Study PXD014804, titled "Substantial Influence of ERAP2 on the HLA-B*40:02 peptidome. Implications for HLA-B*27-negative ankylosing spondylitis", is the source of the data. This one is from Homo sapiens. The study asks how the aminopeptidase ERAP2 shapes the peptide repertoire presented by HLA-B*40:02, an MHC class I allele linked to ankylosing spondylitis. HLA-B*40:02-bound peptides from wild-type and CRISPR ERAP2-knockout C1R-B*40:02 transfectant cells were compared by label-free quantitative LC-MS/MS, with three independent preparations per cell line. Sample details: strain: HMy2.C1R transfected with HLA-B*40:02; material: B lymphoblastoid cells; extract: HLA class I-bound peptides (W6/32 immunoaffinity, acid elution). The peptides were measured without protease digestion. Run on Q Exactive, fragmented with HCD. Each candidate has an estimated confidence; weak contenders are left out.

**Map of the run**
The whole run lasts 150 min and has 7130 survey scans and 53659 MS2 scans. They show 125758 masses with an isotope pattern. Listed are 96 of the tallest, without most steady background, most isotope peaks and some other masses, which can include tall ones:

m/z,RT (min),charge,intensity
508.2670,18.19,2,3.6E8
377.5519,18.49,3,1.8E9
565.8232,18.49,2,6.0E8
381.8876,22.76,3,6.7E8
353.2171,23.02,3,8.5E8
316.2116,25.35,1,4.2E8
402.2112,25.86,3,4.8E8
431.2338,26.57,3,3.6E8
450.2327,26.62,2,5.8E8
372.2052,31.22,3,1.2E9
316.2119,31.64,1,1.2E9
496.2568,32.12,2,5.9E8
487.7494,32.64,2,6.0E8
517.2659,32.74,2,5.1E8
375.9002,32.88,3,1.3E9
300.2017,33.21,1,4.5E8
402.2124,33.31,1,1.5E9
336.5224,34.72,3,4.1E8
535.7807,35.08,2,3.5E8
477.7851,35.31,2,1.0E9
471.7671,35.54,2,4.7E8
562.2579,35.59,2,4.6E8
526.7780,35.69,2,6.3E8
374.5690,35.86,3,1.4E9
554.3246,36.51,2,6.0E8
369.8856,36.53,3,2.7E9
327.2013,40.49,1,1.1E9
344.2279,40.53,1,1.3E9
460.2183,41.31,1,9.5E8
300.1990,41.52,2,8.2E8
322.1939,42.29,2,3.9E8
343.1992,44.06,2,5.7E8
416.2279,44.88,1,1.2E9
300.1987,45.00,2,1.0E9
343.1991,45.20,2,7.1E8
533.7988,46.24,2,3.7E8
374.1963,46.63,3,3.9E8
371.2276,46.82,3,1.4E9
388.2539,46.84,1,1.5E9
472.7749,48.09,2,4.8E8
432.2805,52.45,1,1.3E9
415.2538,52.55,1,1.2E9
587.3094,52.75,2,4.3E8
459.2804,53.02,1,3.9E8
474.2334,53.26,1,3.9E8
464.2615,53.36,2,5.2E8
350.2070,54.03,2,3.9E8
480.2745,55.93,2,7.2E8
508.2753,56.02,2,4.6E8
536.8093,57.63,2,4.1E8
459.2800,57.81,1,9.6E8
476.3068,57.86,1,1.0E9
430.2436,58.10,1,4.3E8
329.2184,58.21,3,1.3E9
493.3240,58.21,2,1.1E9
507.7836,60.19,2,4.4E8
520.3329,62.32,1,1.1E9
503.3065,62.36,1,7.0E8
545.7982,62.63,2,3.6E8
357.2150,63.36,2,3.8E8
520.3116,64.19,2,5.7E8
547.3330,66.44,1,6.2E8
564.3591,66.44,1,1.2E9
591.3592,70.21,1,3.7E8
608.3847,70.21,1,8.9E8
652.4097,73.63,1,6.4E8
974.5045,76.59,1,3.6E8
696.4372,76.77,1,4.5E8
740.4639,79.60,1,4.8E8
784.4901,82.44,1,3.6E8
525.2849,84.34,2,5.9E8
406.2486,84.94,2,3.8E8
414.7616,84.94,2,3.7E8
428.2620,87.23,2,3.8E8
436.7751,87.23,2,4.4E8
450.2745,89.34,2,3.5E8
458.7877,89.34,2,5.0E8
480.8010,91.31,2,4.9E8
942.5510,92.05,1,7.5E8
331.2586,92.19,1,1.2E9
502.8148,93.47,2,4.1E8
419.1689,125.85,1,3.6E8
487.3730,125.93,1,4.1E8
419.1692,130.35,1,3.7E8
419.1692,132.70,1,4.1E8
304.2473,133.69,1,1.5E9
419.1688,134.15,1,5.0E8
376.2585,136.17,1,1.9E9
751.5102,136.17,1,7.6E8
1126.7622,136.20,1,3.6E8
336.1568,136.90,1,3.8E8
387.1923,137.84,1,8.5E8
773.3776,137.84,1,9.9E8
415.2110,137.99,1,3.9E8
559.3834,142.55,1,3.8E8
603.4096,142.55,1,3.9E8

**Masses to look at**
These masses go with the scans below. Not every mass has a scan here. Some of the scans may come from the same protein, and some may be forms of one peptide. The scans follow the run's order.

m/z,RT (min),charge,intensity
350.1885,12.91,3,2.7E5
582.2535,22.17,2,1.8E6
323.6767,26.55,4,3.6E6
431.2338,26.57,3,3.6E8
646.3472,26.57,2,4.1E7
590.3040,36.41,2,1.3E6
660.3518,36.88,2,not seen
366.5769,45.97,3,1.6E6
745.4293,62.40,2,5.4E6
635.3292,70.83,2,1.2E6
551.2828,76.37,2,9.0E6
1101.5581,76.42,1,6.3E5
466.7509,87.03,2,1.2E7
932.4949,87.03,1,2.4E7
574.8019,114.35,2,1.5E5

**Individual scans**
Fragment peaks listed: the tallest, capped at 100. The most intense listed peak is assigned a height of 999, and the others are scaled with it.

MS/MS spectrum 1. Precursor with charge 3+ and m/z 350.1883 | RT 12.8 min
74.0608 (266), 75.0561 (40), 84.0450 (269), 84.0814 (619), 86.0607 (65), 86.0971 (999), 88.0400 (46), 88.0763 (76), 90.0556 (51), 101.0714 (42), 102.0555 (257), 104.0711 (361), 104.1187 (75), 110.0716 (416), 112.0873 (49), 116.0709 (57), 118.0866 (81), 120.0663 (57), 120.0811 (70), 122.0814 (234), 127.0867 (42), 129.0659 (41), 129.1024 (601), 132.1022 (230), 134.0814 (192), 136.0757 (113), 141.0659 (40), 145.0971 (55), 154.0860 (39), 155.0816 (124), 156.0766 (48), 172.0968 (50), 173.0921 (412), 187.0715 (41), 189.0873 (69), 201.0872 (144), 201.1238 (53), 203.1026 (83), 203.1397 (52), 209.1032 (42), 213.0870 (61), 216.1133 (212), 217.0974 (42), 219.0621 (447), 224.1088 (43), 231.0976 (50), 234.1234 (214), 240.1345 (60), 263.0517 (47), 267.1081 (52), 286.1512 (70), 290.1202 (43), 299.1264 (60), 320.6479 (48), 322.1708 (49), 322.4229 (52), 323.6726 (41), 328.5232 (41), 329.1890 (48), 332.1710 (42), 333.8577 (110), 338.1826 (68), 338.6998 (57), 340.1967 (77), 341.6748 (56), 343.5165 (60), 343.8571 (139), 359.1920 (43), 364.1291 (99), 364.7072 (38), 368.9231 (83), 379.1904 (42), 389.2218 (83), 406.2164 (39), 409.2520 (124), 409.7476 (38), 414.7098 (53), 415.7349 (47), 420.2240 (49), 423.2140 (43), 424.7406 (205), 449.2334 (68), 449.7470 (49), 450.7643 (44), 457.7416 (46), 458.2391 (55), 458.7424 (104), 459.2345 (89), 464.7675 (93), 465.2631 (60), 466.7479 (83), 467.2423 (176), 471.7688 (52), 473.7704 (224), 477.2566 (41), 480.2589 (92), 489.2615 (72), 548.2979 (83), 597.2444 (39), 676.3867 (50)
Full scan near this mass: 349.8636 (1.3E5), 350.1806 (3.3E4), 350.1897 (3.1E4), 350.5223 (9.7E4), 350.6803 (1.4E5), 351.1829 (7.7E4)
Top hit: AEATKAHHAL [99%]
Source protein: Rho guanine nucleotide exchange factor 5 (ARHGEF5, Q12774)
Peak labels: 86.0971 [immonium L/I], 84.0814 [immonium K-NH3], 110.0716 [immonium H], 173.0921 [a2], 84.0450 [immonium E-H2O], 74.0608 [immonium T], 102.0555 [immonium E], 132.1022 [y1], 424.7406 [y8 2+], 201.0872 [b2], 480.2589 [y9-H2O 2+], 459.2345 [b9 2+], 389.2218 [y7 2+], 548.2979 [y5], 340.1967 [y3], 489.2615 [y9 2+], 338.6998 [y6 2+], 414.7098 [b8-H2O 2+], 203.1397 [y2], 676.3867 [y6], 415.7349 [y8-H2O 2+], 477.2566 [y4]

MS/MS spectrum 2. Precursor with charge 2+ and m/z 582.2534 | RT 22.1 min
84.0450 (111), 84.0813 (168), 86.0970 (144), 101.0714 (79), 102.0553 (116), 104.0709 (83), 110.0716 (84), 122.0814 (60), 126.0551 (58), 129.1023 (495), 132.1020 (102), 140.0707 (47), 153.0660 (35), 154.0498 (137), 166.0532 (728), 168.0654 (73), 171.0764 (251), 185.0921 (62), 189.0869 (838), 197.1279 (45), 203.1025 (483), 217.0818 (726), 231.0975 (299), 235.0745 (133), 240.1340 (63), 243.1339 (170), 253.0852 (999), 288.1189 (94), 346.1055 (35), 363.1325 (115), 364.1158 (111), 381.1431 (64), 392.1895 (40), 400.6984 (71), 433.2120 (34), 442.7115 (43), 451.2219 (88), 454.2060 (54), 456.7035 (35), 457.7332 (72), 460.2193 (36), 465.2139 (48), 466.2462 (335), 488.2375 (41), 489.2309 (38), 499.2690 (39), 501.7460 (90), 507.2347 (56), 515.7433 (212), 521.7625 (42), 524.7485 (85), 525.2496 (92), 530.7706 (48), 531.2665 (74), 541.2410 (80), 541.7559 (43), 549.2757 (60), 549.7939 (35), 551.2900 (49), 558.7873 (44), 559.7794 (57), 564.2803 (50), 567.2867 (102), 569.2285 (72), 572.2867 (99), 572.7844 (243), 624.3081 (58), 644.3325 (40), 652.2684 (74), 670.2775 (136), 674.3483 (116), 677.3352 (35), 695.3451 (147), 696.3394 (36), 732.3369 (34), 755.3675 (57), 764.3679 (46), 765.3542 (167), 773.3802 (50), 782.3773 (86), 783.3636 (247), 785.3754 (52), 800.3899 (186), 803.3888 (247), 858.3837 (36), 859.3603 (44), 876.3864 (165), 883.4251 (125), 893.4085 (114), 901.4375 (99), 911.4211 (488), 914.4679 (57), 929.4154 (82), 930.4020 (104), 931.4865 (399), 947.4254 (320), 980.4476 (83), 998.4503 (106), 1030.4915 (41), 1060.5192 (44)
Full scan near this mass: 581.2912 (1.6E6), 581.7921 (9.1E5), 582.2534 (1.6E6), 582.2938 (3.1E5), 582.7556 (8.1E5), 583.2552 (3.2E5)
Top hit: SEAGSHTLQSM(+15.99) [99%]
Source protein: HLA class I histocompatibility antigen, B alpha chain (HLA-B, P01889)
Peak labels: 253.0852 [y2], 189.0869 [a2], 166.0532 [y1], 217.0818 [b2], 911.4211 [b9], 947.4254 [y9], 783.3636 [b8], 765.3542 [b8-H2O], 876.3864 [y8], 86.0970 [immonium L/I], 670.2775 [b7], 235.0745 [y2-H2O], 883.4251 [a9], 102.0553 [immonium E], 363.1325 [y3-H2O], 893.4085 [b9-H2O], 84.0450 [immonium E-H2O], 364.1158 [y3-NH3], 998.4503 [b10], 930.4020 [y9-NH3], 288.1189 [b3], 110.0716 [immonium H], 980.4476 [b10-H2O], 929.4154 [y9-H2O], 101.0714 [immonium Q], 652.2684 [b7-H2O], 569.2285 [b6], 381.1431 [y3], 755.3675 [a8], 465.2139 [y9-H2O 2+], 859.3603 [y8-NH3], 392.1895 [b8 2+], 858.3837 [y8-H2O], 732.3369 [y6]
Probably co-isolated: TEKEREQEL (2+), giving 132.1020 [y1], 231.0975 [b2], 488.2375 [b4], 644.3325 [b5], 674.3483 [y5], 773.3802 [b6], 803.3888 [y6], 901.4375 [b7], 931.4865 [y7], 1060.5192 [y8]

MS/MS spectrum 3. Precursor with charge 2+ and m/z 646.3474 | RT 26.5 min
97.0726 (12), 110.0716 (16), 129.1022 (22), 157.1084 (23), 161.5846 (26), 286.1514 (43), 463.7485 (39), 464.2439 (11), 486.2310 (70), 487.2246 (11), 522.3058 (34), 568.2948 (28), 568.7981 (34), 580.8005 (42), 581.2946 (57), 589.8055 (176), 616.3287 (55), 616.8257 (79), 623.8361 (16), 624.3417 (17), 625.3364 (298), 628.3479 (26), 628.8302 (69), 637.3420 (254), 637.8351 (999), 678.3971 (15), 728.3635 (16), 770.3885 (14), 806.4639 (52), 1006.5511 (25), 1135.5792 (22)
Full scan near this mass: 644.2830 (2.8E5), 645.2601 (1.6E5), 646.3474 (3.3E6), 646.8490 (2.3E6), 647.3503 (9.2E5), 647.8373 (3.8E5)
Top hit: REAEQRRAYL [99%]
Source protein: HLA class I histocompatibility antigen, B alpha chain (HLA-B, P01889)
Peak labels: 637.8351 [precursor-NH3 2+], 637.3420 [precursor-H2O 2+], 486.2310 [b4], 806.4639 [y6], 286.1514 [b2], 580.8005 [b9 2+], 463.7485 [b7 2+], 522.3058 [y4], 568.7981 [y9 2+ isotope], 568.2948 [y9 2+], 1006.5511 [y8], 1135.5792 [y9], 678.3971 [y5], 770.3885 [b6]

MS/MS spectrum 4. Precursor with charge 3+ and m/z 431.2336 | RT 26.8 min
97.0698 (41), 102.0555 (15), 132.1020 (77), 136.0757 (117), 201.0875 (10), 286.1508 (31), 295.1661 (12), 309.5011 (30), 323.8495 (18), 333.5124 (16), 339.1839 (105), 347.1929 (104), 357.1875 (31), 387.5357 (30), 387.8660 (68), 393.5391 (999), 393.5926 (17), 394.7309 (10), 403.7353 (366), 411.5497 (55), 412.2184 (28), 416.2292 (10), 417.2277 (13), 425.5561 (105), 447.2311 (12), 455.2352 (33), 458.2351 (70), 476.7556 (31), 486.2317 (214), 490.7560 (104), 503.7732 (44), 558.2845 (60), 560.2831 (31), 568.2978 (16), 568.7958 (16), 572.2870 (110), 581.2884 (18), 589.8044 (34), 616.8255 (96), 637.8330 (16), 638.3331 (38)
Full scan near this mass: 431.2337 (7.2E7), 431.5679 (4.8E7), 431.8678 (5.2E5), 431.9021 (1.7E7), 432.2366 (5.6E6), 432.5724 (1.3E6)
The same neutral mass as scan 3, in a different charge state and at about the same time. Recurring here: scan 3's b2, b4 and y9 2+.
Top hit: REAEQRRAYL [99%]
Source protein: HLA class I histocompatibility antigen, B alpha chain (HLA-B, P01889)
Peak labels: 403.7353 [y6 2+], 486.2317 [b4], 136.0757 [immonium Y], 572.2870 [b9-NH3 2+], 425.5561 [precursor-NH3 3+], 490.7560 [b8-NH3 2+], 132.1020 [y1], 458.2351 [a4], 503.7732 [y8 2+], 455.2352 [b7-NH3 2+], 357.1875 [b3], 286.1508 [b2], 568.7958 [y9 2+ isotope], 568.2978 [y9 2+], 102.0555 [immonium E], 295.1661 [y2], 201.0875 [int. EA]

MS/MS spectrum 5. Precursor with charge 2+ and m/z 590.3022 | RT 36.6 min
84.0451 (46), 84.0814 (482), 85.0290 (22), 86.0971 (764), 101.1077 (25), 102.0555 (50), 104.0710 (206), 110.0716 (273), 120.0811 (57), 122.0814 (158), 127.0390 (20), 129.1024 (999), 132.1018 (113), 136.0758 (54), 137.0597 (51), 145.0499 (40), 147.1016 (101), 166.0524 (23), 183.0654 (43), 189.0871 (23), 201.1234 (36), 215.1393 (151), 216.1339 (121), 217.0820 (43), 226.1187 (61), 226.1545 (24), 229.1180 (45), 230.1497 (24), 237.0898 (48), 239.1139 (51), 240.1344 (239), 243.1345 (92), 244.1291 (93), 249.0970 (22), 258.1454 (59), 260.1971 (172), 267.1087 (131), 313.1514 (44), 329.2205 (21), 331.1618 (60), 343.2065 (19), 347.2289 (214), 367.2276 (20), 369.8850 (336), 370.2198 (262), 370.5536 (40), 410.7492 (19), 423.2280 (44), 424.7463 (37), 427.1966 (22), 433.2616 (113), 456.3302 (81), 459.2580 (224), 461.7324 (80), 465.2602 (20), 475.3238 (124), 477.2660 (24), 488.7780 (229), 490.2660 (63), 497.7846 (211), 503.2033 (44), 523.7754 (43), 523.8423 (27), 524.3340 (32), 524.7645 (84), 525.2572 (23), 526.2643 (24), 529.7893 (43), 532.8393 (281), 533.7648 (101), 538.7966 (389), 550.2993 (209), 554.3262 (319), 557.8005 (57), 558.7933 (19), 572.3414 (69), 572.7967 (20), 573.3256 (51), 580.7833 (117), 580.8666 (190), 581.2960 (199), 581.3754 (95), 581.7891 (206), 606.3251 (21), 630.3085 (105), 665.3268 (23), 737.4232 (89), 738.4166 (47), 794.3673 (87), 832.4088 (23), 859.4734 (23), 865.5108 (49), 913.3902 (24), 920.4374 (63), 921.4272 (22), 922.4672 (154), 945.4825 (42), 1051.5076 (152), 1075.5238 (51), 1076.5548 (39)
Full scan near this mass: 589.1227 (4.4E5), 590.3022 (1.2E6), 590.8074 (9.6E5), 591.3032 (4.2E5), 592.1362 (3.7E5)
Top hit: KEKEDFRDL [99%]
Source protein: NEDD8-activating enzyme E1 regulatory subunit (NAE1, Q13564)
Peak labels: 86.0971 [immonium L/I], 84.0814 [immonium K-NH3], 240.1344 [b2-H2O], 550.2993 [y4], 581.7891 [precursor-NH3 2+], 581.2960 [precursor-H2O 2+], 922.4672 [y7], 1051.5076 [y8], 132.1018 [y1], 630.3085 [b5], 794.3673 [y6], 524.7645 [b8 2+], 461.7324 [y7 2+], 258.1454 [b2], 120.0811 [immonium F], 102.0555 [immonium E], 84.0451 [immonium E-H2O], 229.1180 [y2-H2O], 101.1077 [a1], 526.2643 [y8 2+], 230.1497 [a2], 665.3268 [y5]

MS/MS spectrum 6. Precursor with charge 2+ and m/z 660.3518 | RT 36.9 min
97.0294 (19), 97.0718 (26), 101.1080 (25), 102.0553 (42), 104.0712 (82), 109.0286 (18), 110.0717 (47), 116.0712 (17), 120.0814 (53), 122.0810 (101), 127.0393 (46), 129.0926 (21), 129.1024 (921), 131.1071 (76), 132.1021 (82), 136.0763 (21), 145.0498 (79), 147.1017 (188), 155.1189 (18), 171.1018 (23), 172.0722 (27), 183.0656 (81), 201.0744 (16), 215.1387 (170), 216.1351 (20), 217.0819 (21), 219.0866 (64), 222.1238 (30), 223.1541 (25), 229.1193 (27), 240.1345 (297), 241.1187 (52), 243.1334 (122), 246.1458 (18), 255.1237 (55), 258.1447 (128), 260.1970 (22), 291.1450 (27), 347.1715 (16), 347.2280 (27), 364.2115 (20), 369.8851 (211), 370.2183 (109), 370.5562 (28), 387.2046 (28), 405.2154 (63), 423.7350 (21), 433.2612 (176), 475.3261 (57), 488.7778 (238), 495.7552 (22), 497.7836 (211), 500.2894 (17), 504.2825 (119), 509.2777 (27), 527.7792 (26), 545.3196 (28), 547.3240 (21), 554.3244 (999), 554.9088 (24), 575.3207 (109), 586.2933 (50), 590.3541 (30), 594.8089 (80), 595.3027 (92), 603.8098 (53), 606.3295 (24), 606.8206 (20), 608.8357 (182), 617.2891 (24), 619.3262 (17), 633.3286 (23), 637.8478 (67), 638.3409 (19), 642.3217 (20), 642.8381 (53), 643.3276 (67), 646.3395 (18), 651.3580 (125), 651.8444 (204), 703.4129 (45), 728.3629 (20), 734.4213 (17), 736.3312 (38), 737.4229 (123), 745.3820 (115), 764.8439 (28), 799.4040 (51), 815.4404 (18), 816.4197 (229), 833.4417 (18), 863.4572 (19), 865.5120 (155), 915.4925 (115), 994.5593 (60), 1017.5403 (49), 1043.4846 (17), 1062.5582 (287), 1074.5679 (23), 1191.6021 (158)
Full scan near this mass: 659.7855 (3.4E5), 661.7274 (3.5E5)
Top hit: KEFVAKEGQGNL [99%]
Source protein: NEDD8-activating enzyme E1 regulatory subunit (NAE1, Q13564)
Peak labels: 240.1345 [b2-H2O], 1062.5582 [y10], 816.4197 [y8], 651.8444 [precursor-NH3 2+], 1191.6021 [y11], 258.1447 [b2], 504.2825 [b4], 915.4925 [y9], 745.3820 [y7], 575.3207 [b5], 132.1021 [y1], 594.8089 [b11 2+], 405.2154 [b3], 120.0814 [immonium F], 241.1187 [b2-NH3], 799.4040 [y8-NH3], 586.2933 [b11-NH3 2+], 1017.5403 [b9], 703.4129 [b6], 102.0553 [immonium E], 387.2046 [b3-H2O], 509.2777 [b9 2+], 229.1193 [y2-NH3], 101.1080 [a1], 617.2891 [y6], 1074.5679 [b10], 547.3240 [a5], 728.3629 [y7-NH3], 246.1458 [y2], 815.4404 [b7-NH3]

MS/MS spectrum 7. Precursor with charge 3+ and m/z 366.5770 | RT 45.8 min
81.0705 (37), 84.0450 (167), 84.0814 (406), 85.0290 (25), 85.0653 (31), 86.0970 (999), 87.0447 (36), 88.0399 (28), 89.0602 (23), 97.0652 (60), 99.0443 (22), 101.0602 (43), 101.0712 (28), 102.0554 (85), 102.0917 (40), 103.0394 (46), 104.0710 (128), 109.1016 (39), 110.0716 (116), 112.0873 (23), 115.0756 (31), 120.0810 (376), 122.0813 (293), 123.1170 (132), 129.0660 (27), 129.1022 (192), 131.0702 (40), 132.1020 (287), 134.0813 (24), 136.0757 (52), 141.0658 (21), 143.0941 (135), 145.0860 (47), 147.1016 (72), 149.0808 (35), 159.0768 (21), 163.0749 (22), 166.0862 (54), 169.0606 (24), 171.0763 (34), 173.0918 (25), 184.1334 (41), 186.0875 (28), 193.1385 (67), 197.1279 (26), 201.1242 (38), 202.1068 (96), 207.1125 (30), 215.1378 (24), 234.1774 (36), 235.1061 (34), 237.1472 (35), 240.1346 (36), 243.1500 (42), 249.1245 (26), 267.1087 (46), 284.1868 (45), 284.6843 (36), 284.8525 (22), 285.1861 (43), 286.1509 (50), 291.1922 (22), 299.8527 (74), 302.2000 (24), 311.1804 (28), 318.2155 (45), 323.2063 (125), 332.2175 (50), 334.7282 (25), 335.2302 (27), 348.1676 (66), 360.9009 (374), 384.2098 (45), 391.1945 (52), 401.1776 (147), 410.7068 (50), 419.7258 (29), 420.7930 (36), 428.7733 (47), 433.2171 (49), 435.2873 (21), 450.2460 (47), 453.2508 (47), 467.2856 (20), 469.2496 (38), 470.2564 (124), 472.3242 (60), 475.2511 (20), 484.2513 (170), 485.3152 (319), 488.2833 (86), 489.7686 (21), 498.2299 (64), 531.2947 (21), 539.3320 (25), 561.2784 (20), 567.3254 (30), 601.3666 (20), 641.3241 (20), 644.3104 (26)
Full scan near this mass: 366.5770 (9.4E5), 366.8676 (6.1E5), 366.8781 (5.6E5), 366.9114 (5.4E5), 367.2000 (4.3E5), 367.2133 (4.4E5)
Top hit: KERLVIRAL [95%]
Source protein: NIF3-like protein 1 (NIF3L1, Q9GZT8)
Peak labels: 86.0970 [immonium L/I], 84.0814 [immonium K-NH3], 360.9009 [precursor-NH3 3+], 485.3152 [y8 2+], 132.1020 [y1], 84.0450 [immonium E-H2O], 102.0554 [immonium E], 472.3242 [y4], 420.7930 [y7 2+], 240.1346 [b2-H2O], 112.0873 [immonium R-NH3]

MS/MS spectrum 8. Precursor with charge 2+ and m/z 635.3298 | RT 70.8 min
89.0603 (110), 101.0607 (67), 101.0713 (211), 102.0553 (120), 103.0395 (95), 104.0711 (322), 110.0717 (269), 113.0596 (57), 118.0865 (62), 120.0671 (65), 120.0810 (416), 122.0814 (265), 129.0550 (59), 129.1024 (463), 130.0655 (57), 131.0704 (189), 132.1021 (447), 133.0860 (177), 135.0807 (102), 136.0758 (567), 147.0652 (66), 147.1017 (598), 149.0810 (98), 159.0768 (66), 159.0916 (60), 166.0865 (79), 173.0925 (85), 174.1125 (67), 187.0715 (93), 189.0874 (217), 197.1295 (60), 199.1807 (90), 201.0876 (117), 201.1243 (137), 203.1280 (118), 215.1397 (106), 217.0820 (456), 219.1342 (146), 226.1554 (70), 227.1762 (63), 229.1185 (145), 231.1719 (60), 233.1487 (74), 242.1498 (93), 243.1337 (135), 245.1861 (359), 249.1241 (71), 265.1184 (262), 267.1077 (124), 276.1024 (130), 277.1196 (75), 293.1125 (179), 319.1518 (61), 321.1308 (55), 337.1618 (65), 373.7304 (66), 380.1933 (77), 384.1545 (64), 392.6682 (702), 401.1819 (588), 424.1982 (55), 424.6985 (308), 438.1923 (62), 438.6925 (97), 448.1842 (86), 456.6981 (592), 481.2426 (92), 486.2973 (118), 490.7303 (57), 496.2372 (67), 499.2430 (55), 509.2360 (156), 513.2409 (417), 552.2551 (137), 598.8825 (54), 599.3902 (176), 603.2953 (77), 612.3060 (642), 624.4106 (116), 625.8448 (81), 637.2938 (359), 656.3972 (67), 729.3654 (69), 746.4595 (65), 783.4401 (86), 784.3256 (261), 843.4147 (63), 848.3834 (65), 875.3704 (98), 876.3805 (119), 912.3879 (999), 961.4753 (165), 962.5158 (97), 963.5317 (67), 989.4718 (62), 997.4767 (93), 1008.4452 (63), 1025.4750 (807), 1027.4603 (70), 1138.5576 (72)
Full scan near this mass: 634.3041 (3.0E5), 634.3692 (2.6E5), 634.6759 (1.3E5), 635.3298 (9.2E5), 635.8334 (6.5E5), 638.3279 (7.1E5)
Top hit: HELEQM(+15.99)QLIL [99%]
Source protein: Mitogen-activated protein kinase 6 (MAPK6, Q16659) (or a close relative)
Peak labels: 912.3879 [b7], 1025.4750 [b8], 392.6682 [b6 2+], 456.6981 [b7 2+], 132.1021 [y1], 513.2409 [b8 2+], 245.1861 [y2], 637.2938 [b5], 110.0717 [immonium H], 784.3256 [b6], 101.0713 [immonium Q], 961.4753 [b8-CH4SO], 509.2360 [b4], 267.1077 [b2], 102.0553 [immonium E], 997.4767 [a8], 481.2426 [a4], 448.1842 [b7-NH3 2+], 380.1933 [b3], 1138.5576 [b9], 384.1545 [b6-NH3 2+], 1008.4452 [b8-NH3], 227.1762 [y2-H2O], 319.1518 [b5 2+]

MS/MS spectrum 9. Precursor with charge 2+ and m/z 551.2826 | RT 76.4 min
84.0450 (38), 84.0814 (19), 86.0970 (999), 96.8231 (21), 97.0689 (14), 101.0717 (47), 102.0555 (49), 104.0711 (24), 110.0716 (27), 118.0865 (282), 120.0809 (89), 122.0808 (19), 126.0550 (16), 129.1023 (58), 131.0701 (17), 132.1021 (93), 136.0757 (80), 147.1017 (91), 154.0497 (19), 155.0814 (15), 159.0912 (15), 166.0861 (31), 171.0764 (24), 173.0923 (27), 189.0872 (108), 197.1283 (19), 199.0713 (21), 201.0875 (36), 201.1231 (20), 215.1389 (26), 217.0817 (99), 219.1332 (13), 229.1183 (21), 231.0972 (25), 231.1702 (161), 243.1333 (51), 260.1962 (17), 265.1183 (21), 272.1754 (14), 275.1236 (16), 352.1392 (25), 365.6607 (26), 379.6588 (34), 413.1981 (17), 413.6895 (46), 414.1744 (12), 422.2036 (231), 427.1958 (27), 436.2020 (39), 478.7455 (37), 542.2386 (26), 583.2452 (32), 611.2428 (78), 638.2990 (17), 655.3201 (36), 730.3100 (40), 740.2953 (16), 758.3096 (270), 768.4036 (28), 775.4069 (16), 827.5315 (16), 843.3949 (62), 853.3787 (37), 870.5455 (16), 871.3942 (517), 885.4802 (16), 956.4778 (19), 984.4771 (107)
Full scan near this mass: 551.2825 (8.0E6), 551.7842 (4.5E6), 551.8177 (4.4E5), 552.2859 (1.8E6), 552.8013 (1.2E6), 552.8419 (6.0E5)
Top hit: SEQEHFLIV [99%]
Source protein: Alpha-adducin (ADD1, P35611)
Peak labels: 86.0970 [immonium L/I], 871.3942 [b7], 118.0865 [y1], 758.3096 [b6], 231.1702 [y2], 189.0872 [a2], 984.4771 [b8], 217.0817 [b2], 120.0809 [immonium F], 611.2428 [b5], 843.3949 [a7], 102.0555 [immonium E], 101.0717 [immonium Q], 730.3100 [a6], 436.2020 [b7 2+], 84.0450 [immonium E-H2O], 853.3787 [b7-H2O], 379.6588 [b6 2+], 583.2452 [a5], 110.0716 [immonium H], 427.1958 [b7-H2O 2+], 542.2386 [int. QEHF], 199.0713 [b2-H2O], 956.4778 [a8], 885.4802 [y7], 740.2953 [b6-H2O], 414.1744 [int. EHF]

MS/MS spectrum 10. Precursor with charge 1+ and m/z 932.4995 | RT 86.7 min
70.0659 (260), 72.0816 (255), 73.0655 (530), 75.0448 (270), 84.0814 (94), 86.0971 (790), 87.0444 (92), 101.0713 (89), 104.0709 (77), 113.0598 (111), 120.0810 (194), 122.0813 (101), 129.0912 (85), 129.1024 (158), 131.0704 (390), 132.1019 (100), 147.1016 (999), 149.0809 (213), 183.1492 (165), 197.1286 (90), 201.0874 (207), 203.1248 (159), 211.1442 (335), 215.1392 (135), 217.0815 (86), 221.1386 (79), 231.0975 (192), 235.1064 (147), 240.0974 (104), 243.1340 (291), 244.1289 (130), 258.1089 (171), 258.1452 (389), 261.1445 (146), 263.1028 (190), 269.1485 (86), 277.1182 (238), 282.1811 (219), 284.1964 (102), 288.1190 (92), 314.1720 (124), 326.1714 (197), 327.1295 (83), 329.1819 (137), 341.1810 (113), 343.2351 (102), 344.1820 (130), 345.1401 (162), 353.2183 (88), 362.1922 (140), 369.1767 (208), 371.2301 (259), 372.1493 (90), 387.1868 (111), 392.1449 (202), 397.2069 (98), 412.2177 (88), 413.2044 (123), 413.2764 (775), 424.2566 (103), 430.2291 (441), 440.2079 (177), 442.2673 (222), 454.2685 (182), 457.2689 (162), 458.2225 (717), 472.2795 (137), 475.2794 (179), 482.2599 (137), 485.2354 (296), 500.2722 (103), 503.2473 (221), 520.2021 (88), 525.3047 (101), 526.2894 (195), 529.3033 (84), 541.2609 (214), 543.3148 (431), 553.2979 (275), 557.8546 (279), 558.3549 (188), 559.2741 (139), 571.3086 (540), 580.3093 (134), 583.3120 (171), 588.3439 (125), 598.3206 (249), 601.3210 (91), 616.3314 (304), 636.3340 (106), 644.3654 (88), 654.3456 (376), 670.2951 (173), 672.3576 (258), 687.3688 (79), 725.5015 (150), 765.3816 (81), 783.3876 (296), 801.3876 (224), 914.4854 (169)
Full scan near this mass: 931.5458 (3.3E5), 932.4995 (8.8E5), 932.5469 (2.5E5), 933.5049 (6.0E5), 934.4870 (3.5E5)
Top hit: KEAELTEI [85%]
Source protein: 1-phosphatidylinositol 4,5-bisphosphate phosphodiesterase beta-3 (PLCB3, Q01970)
Peak labels: 86.0971 [immonium L/I], 458.2225 [b4], 571.3086 [b5], 430.2291 [a4], 543.3148 [a5], 258.1452 [b2], 654.3456 [b6-H2O], 783.3876 [b7-H2O], 243.1340 [y2-H2O], 553.2979 [b5-H2O], 672.3576 [b6], 475.2794 [y4], 914.4854 [precursor-H2O], 457.2689 [y4-H2O], 261.1445 [y2], 362.1922 [y3], 329.1819 [b3], 344.1820 [y3-H2O], 314.1720 [int. AEL], 132.1019 [y1], 84.0814 [immonium K-NH3], 644.3654 [a6]

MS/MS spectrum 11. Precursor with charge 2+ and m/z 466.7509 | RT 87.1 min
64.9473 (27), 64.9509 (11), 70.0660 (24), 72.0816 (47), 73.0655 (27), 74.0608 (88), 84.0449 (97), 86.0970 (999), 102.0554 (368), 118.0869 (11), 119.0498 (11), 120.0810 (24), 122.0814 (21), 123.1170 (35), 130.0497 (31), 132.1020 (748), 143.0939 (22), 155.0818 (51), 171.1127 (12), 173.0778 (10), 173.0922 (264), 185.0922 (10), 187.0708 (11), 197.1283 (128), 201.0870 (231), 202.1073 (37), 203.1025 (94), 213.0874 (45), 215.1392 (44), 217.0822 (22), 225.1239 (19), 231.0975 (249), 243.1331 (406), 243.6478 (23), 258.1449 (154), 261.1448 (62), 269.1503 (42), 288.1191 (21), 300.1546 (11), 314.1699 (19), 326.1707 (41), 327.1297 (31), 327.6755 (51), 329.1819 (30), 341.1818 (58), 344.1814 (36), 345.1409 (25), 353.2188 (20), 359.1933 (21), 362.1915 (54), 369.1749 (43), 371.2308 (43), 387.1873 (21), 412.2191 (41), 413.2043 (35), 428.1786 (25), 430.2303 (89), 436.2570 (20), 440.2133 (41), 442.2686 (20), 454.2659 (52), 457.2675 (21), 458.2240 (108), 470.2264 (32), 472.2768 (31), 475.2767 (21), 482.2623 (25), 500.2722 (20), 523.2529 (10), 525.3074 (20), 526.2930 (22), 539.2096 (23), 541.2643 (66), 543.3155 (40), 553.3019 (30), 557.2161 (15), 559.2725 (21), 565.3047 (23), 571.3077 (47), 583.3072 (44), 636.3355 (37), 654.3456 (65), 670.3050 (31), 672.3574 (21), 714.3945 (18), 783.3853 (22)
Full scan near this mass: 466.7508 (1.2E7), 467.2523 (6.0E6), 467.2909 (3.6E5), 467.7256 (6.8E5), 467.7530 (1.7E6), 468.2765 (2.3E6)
Top hit: TEVQLTEL [75%] / KEAELTEI [10%]
More than one peptide fits the precursor and some of the fragments.
Peak labels for the first candidate: 86.0970 [immonium L/I], 132.1020 [y1], 243.1331 [y2-H2O], 102.0554 [immonium E], 231.0975 [b2], 197.1283 [int. LT-H2O], 458.2240 [b4], 84.0449 [immonium E-H2O], 203.1025 [a2], 430.2303 [a4], 74.0608 [a1], 654.3456 [b6-H2O], 261.1448 [y2], 362.1915 [y3], 571.3077 [b5], 72.0816 [immonium V], 213.0874 [b2-H2O], 215.1392 [int. LT], 440.2133 [b4-H2O], 543.3155 [a5], 344.1814 [y3-H2O], 553.3019 [b5-H2O], 783.3853 [b7-H2O], 457.2675 [y4-H2O], 672.3574 [b6], 475.2767 [y4], 442.2686 [int. VQLT]

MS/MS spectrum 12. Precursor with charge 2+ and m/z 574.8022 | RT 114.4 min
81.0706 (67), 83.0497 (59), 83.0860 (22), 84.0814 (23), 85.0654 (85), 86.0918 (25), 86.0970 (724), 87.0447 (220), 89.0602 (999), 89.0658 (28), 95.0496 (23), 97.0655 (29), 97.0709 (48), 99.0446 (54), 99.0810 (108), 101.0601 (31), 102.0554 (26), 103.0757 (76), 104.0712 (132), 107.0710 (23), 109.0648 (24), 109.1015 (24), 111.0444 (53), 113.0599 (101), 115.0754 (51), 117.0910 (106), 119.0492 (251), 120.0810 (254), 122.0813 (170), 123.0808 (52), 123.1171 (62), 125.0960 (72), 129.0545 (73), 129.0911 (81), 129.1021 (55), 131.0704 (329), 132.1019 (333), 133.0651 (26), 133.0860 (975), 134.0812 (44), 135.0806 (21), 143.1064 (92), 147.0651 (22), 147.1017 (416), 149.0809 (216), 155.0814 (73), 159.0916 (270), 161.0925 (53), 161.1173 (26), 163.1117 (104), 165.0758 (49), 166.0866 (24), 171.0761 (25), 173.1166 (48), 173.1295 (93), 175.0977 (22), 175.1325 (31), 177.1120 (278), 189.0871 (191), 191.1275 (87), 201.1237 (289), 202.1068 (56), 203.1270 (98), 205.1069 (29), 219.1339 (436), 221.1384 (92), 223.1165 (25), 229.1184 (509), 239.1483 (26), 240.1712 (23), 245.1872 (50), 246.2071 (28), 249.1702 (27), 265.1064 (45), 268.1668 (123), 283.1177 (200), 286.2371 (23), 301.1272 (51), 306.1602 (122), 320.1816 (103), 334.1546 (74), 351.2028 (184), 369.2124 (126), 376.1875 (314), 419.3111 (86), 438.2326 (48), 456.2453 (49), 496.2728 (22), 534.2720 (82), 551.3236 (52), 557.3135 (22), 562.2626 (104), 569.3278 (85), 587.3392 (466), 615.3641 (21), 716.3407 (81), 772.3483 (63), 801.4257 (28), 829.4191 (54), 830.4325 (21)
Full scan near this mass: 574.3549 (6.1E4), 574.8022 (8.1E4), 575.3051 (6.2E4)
Top hit: VEFWPGLTSL [99%]
Source protein: Rho guanine nucleotide exchange factor 5 (ARHGEF5, Q12774) (or a close relative)
Peak labels: 86.0970 [immonium L/I], 229.1184 [b2], 587.3392 [y6], 219.1339 [y2], 132.1019 [y1], 376.1875 [b3], 201.1237 [a2], 159.0916 [immonium W], 120.0810 [immonium F], 369.2124 [int. PGLT], 268.1668 [int. PGL], 562.2626 [b4], 320.1816 [y3], 569.3278 [y6-H2O], 534.2720 [a4], 716.3407 [b6], 829.4191 [b7], 456.2453 [int. PGLTS], 801.4257 [a7], 102.0554 [immonium E]

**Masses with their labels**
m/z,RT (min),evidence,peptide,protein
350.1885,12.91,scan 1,AEATKAHHAL,ARHGEF5
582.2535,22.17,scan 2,SEAGSHTLQSM(+15.99),HLA-B
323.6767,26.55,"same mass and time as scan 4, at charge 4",REAEQRRAYL,HLA-B
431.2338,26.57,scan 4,REAEQRRAYL,HLA-B
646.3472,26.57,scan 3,REAEQRRAYL,HLA-B
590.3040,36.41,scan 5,KEKEDFRDL,NAE1
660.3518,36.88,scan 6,KEFVAKEGQGNL,NAE1
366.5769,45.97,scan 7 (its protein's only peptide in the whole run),KERLVIRAL,NIF3L1 (rests on one peptide)
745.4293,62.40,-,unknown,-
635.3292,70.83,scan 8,HELEQM(+15.99)QLIL,MAPK6 (or a close relative)
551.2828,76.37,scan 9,SEQEHFLIV,ADD1
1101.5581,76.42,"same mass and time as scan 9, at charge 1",SEQEHFLIV,ADD1
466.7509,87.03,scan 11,TEVQLTEL (uncertain),-
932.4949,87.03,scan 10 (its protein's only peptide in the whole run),KEAELTEI,PLCB3 (rests on one peptide)
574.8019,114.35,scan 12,VEFWPGLTSL,ARHGEF5 (or a close relative)

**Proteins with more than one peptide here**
- Scans 1 and 12: 2 peptides of Rho guanine nucleotide exchange factor 5 (ARHGEF5, Q12774). These scans cover residues 150-159 and 1339-1348 of its 1597 residues. 1 of the peptides could also come from a close relative.
- Scans 2, 3 and 4: 2 peptides of HLA class I histocompatibility antigen, B alpha chain (HLA-B, P01889). These scans cover residues 112-122 and 175-184 of its 362 residues.
- Scans 5 and 6: 2 peptides of NEDD8-activating enzyme E1 regulatory subunit (NAE1, Q13564). These scans cover residues 238-246 and 312-323 of its 534 residues.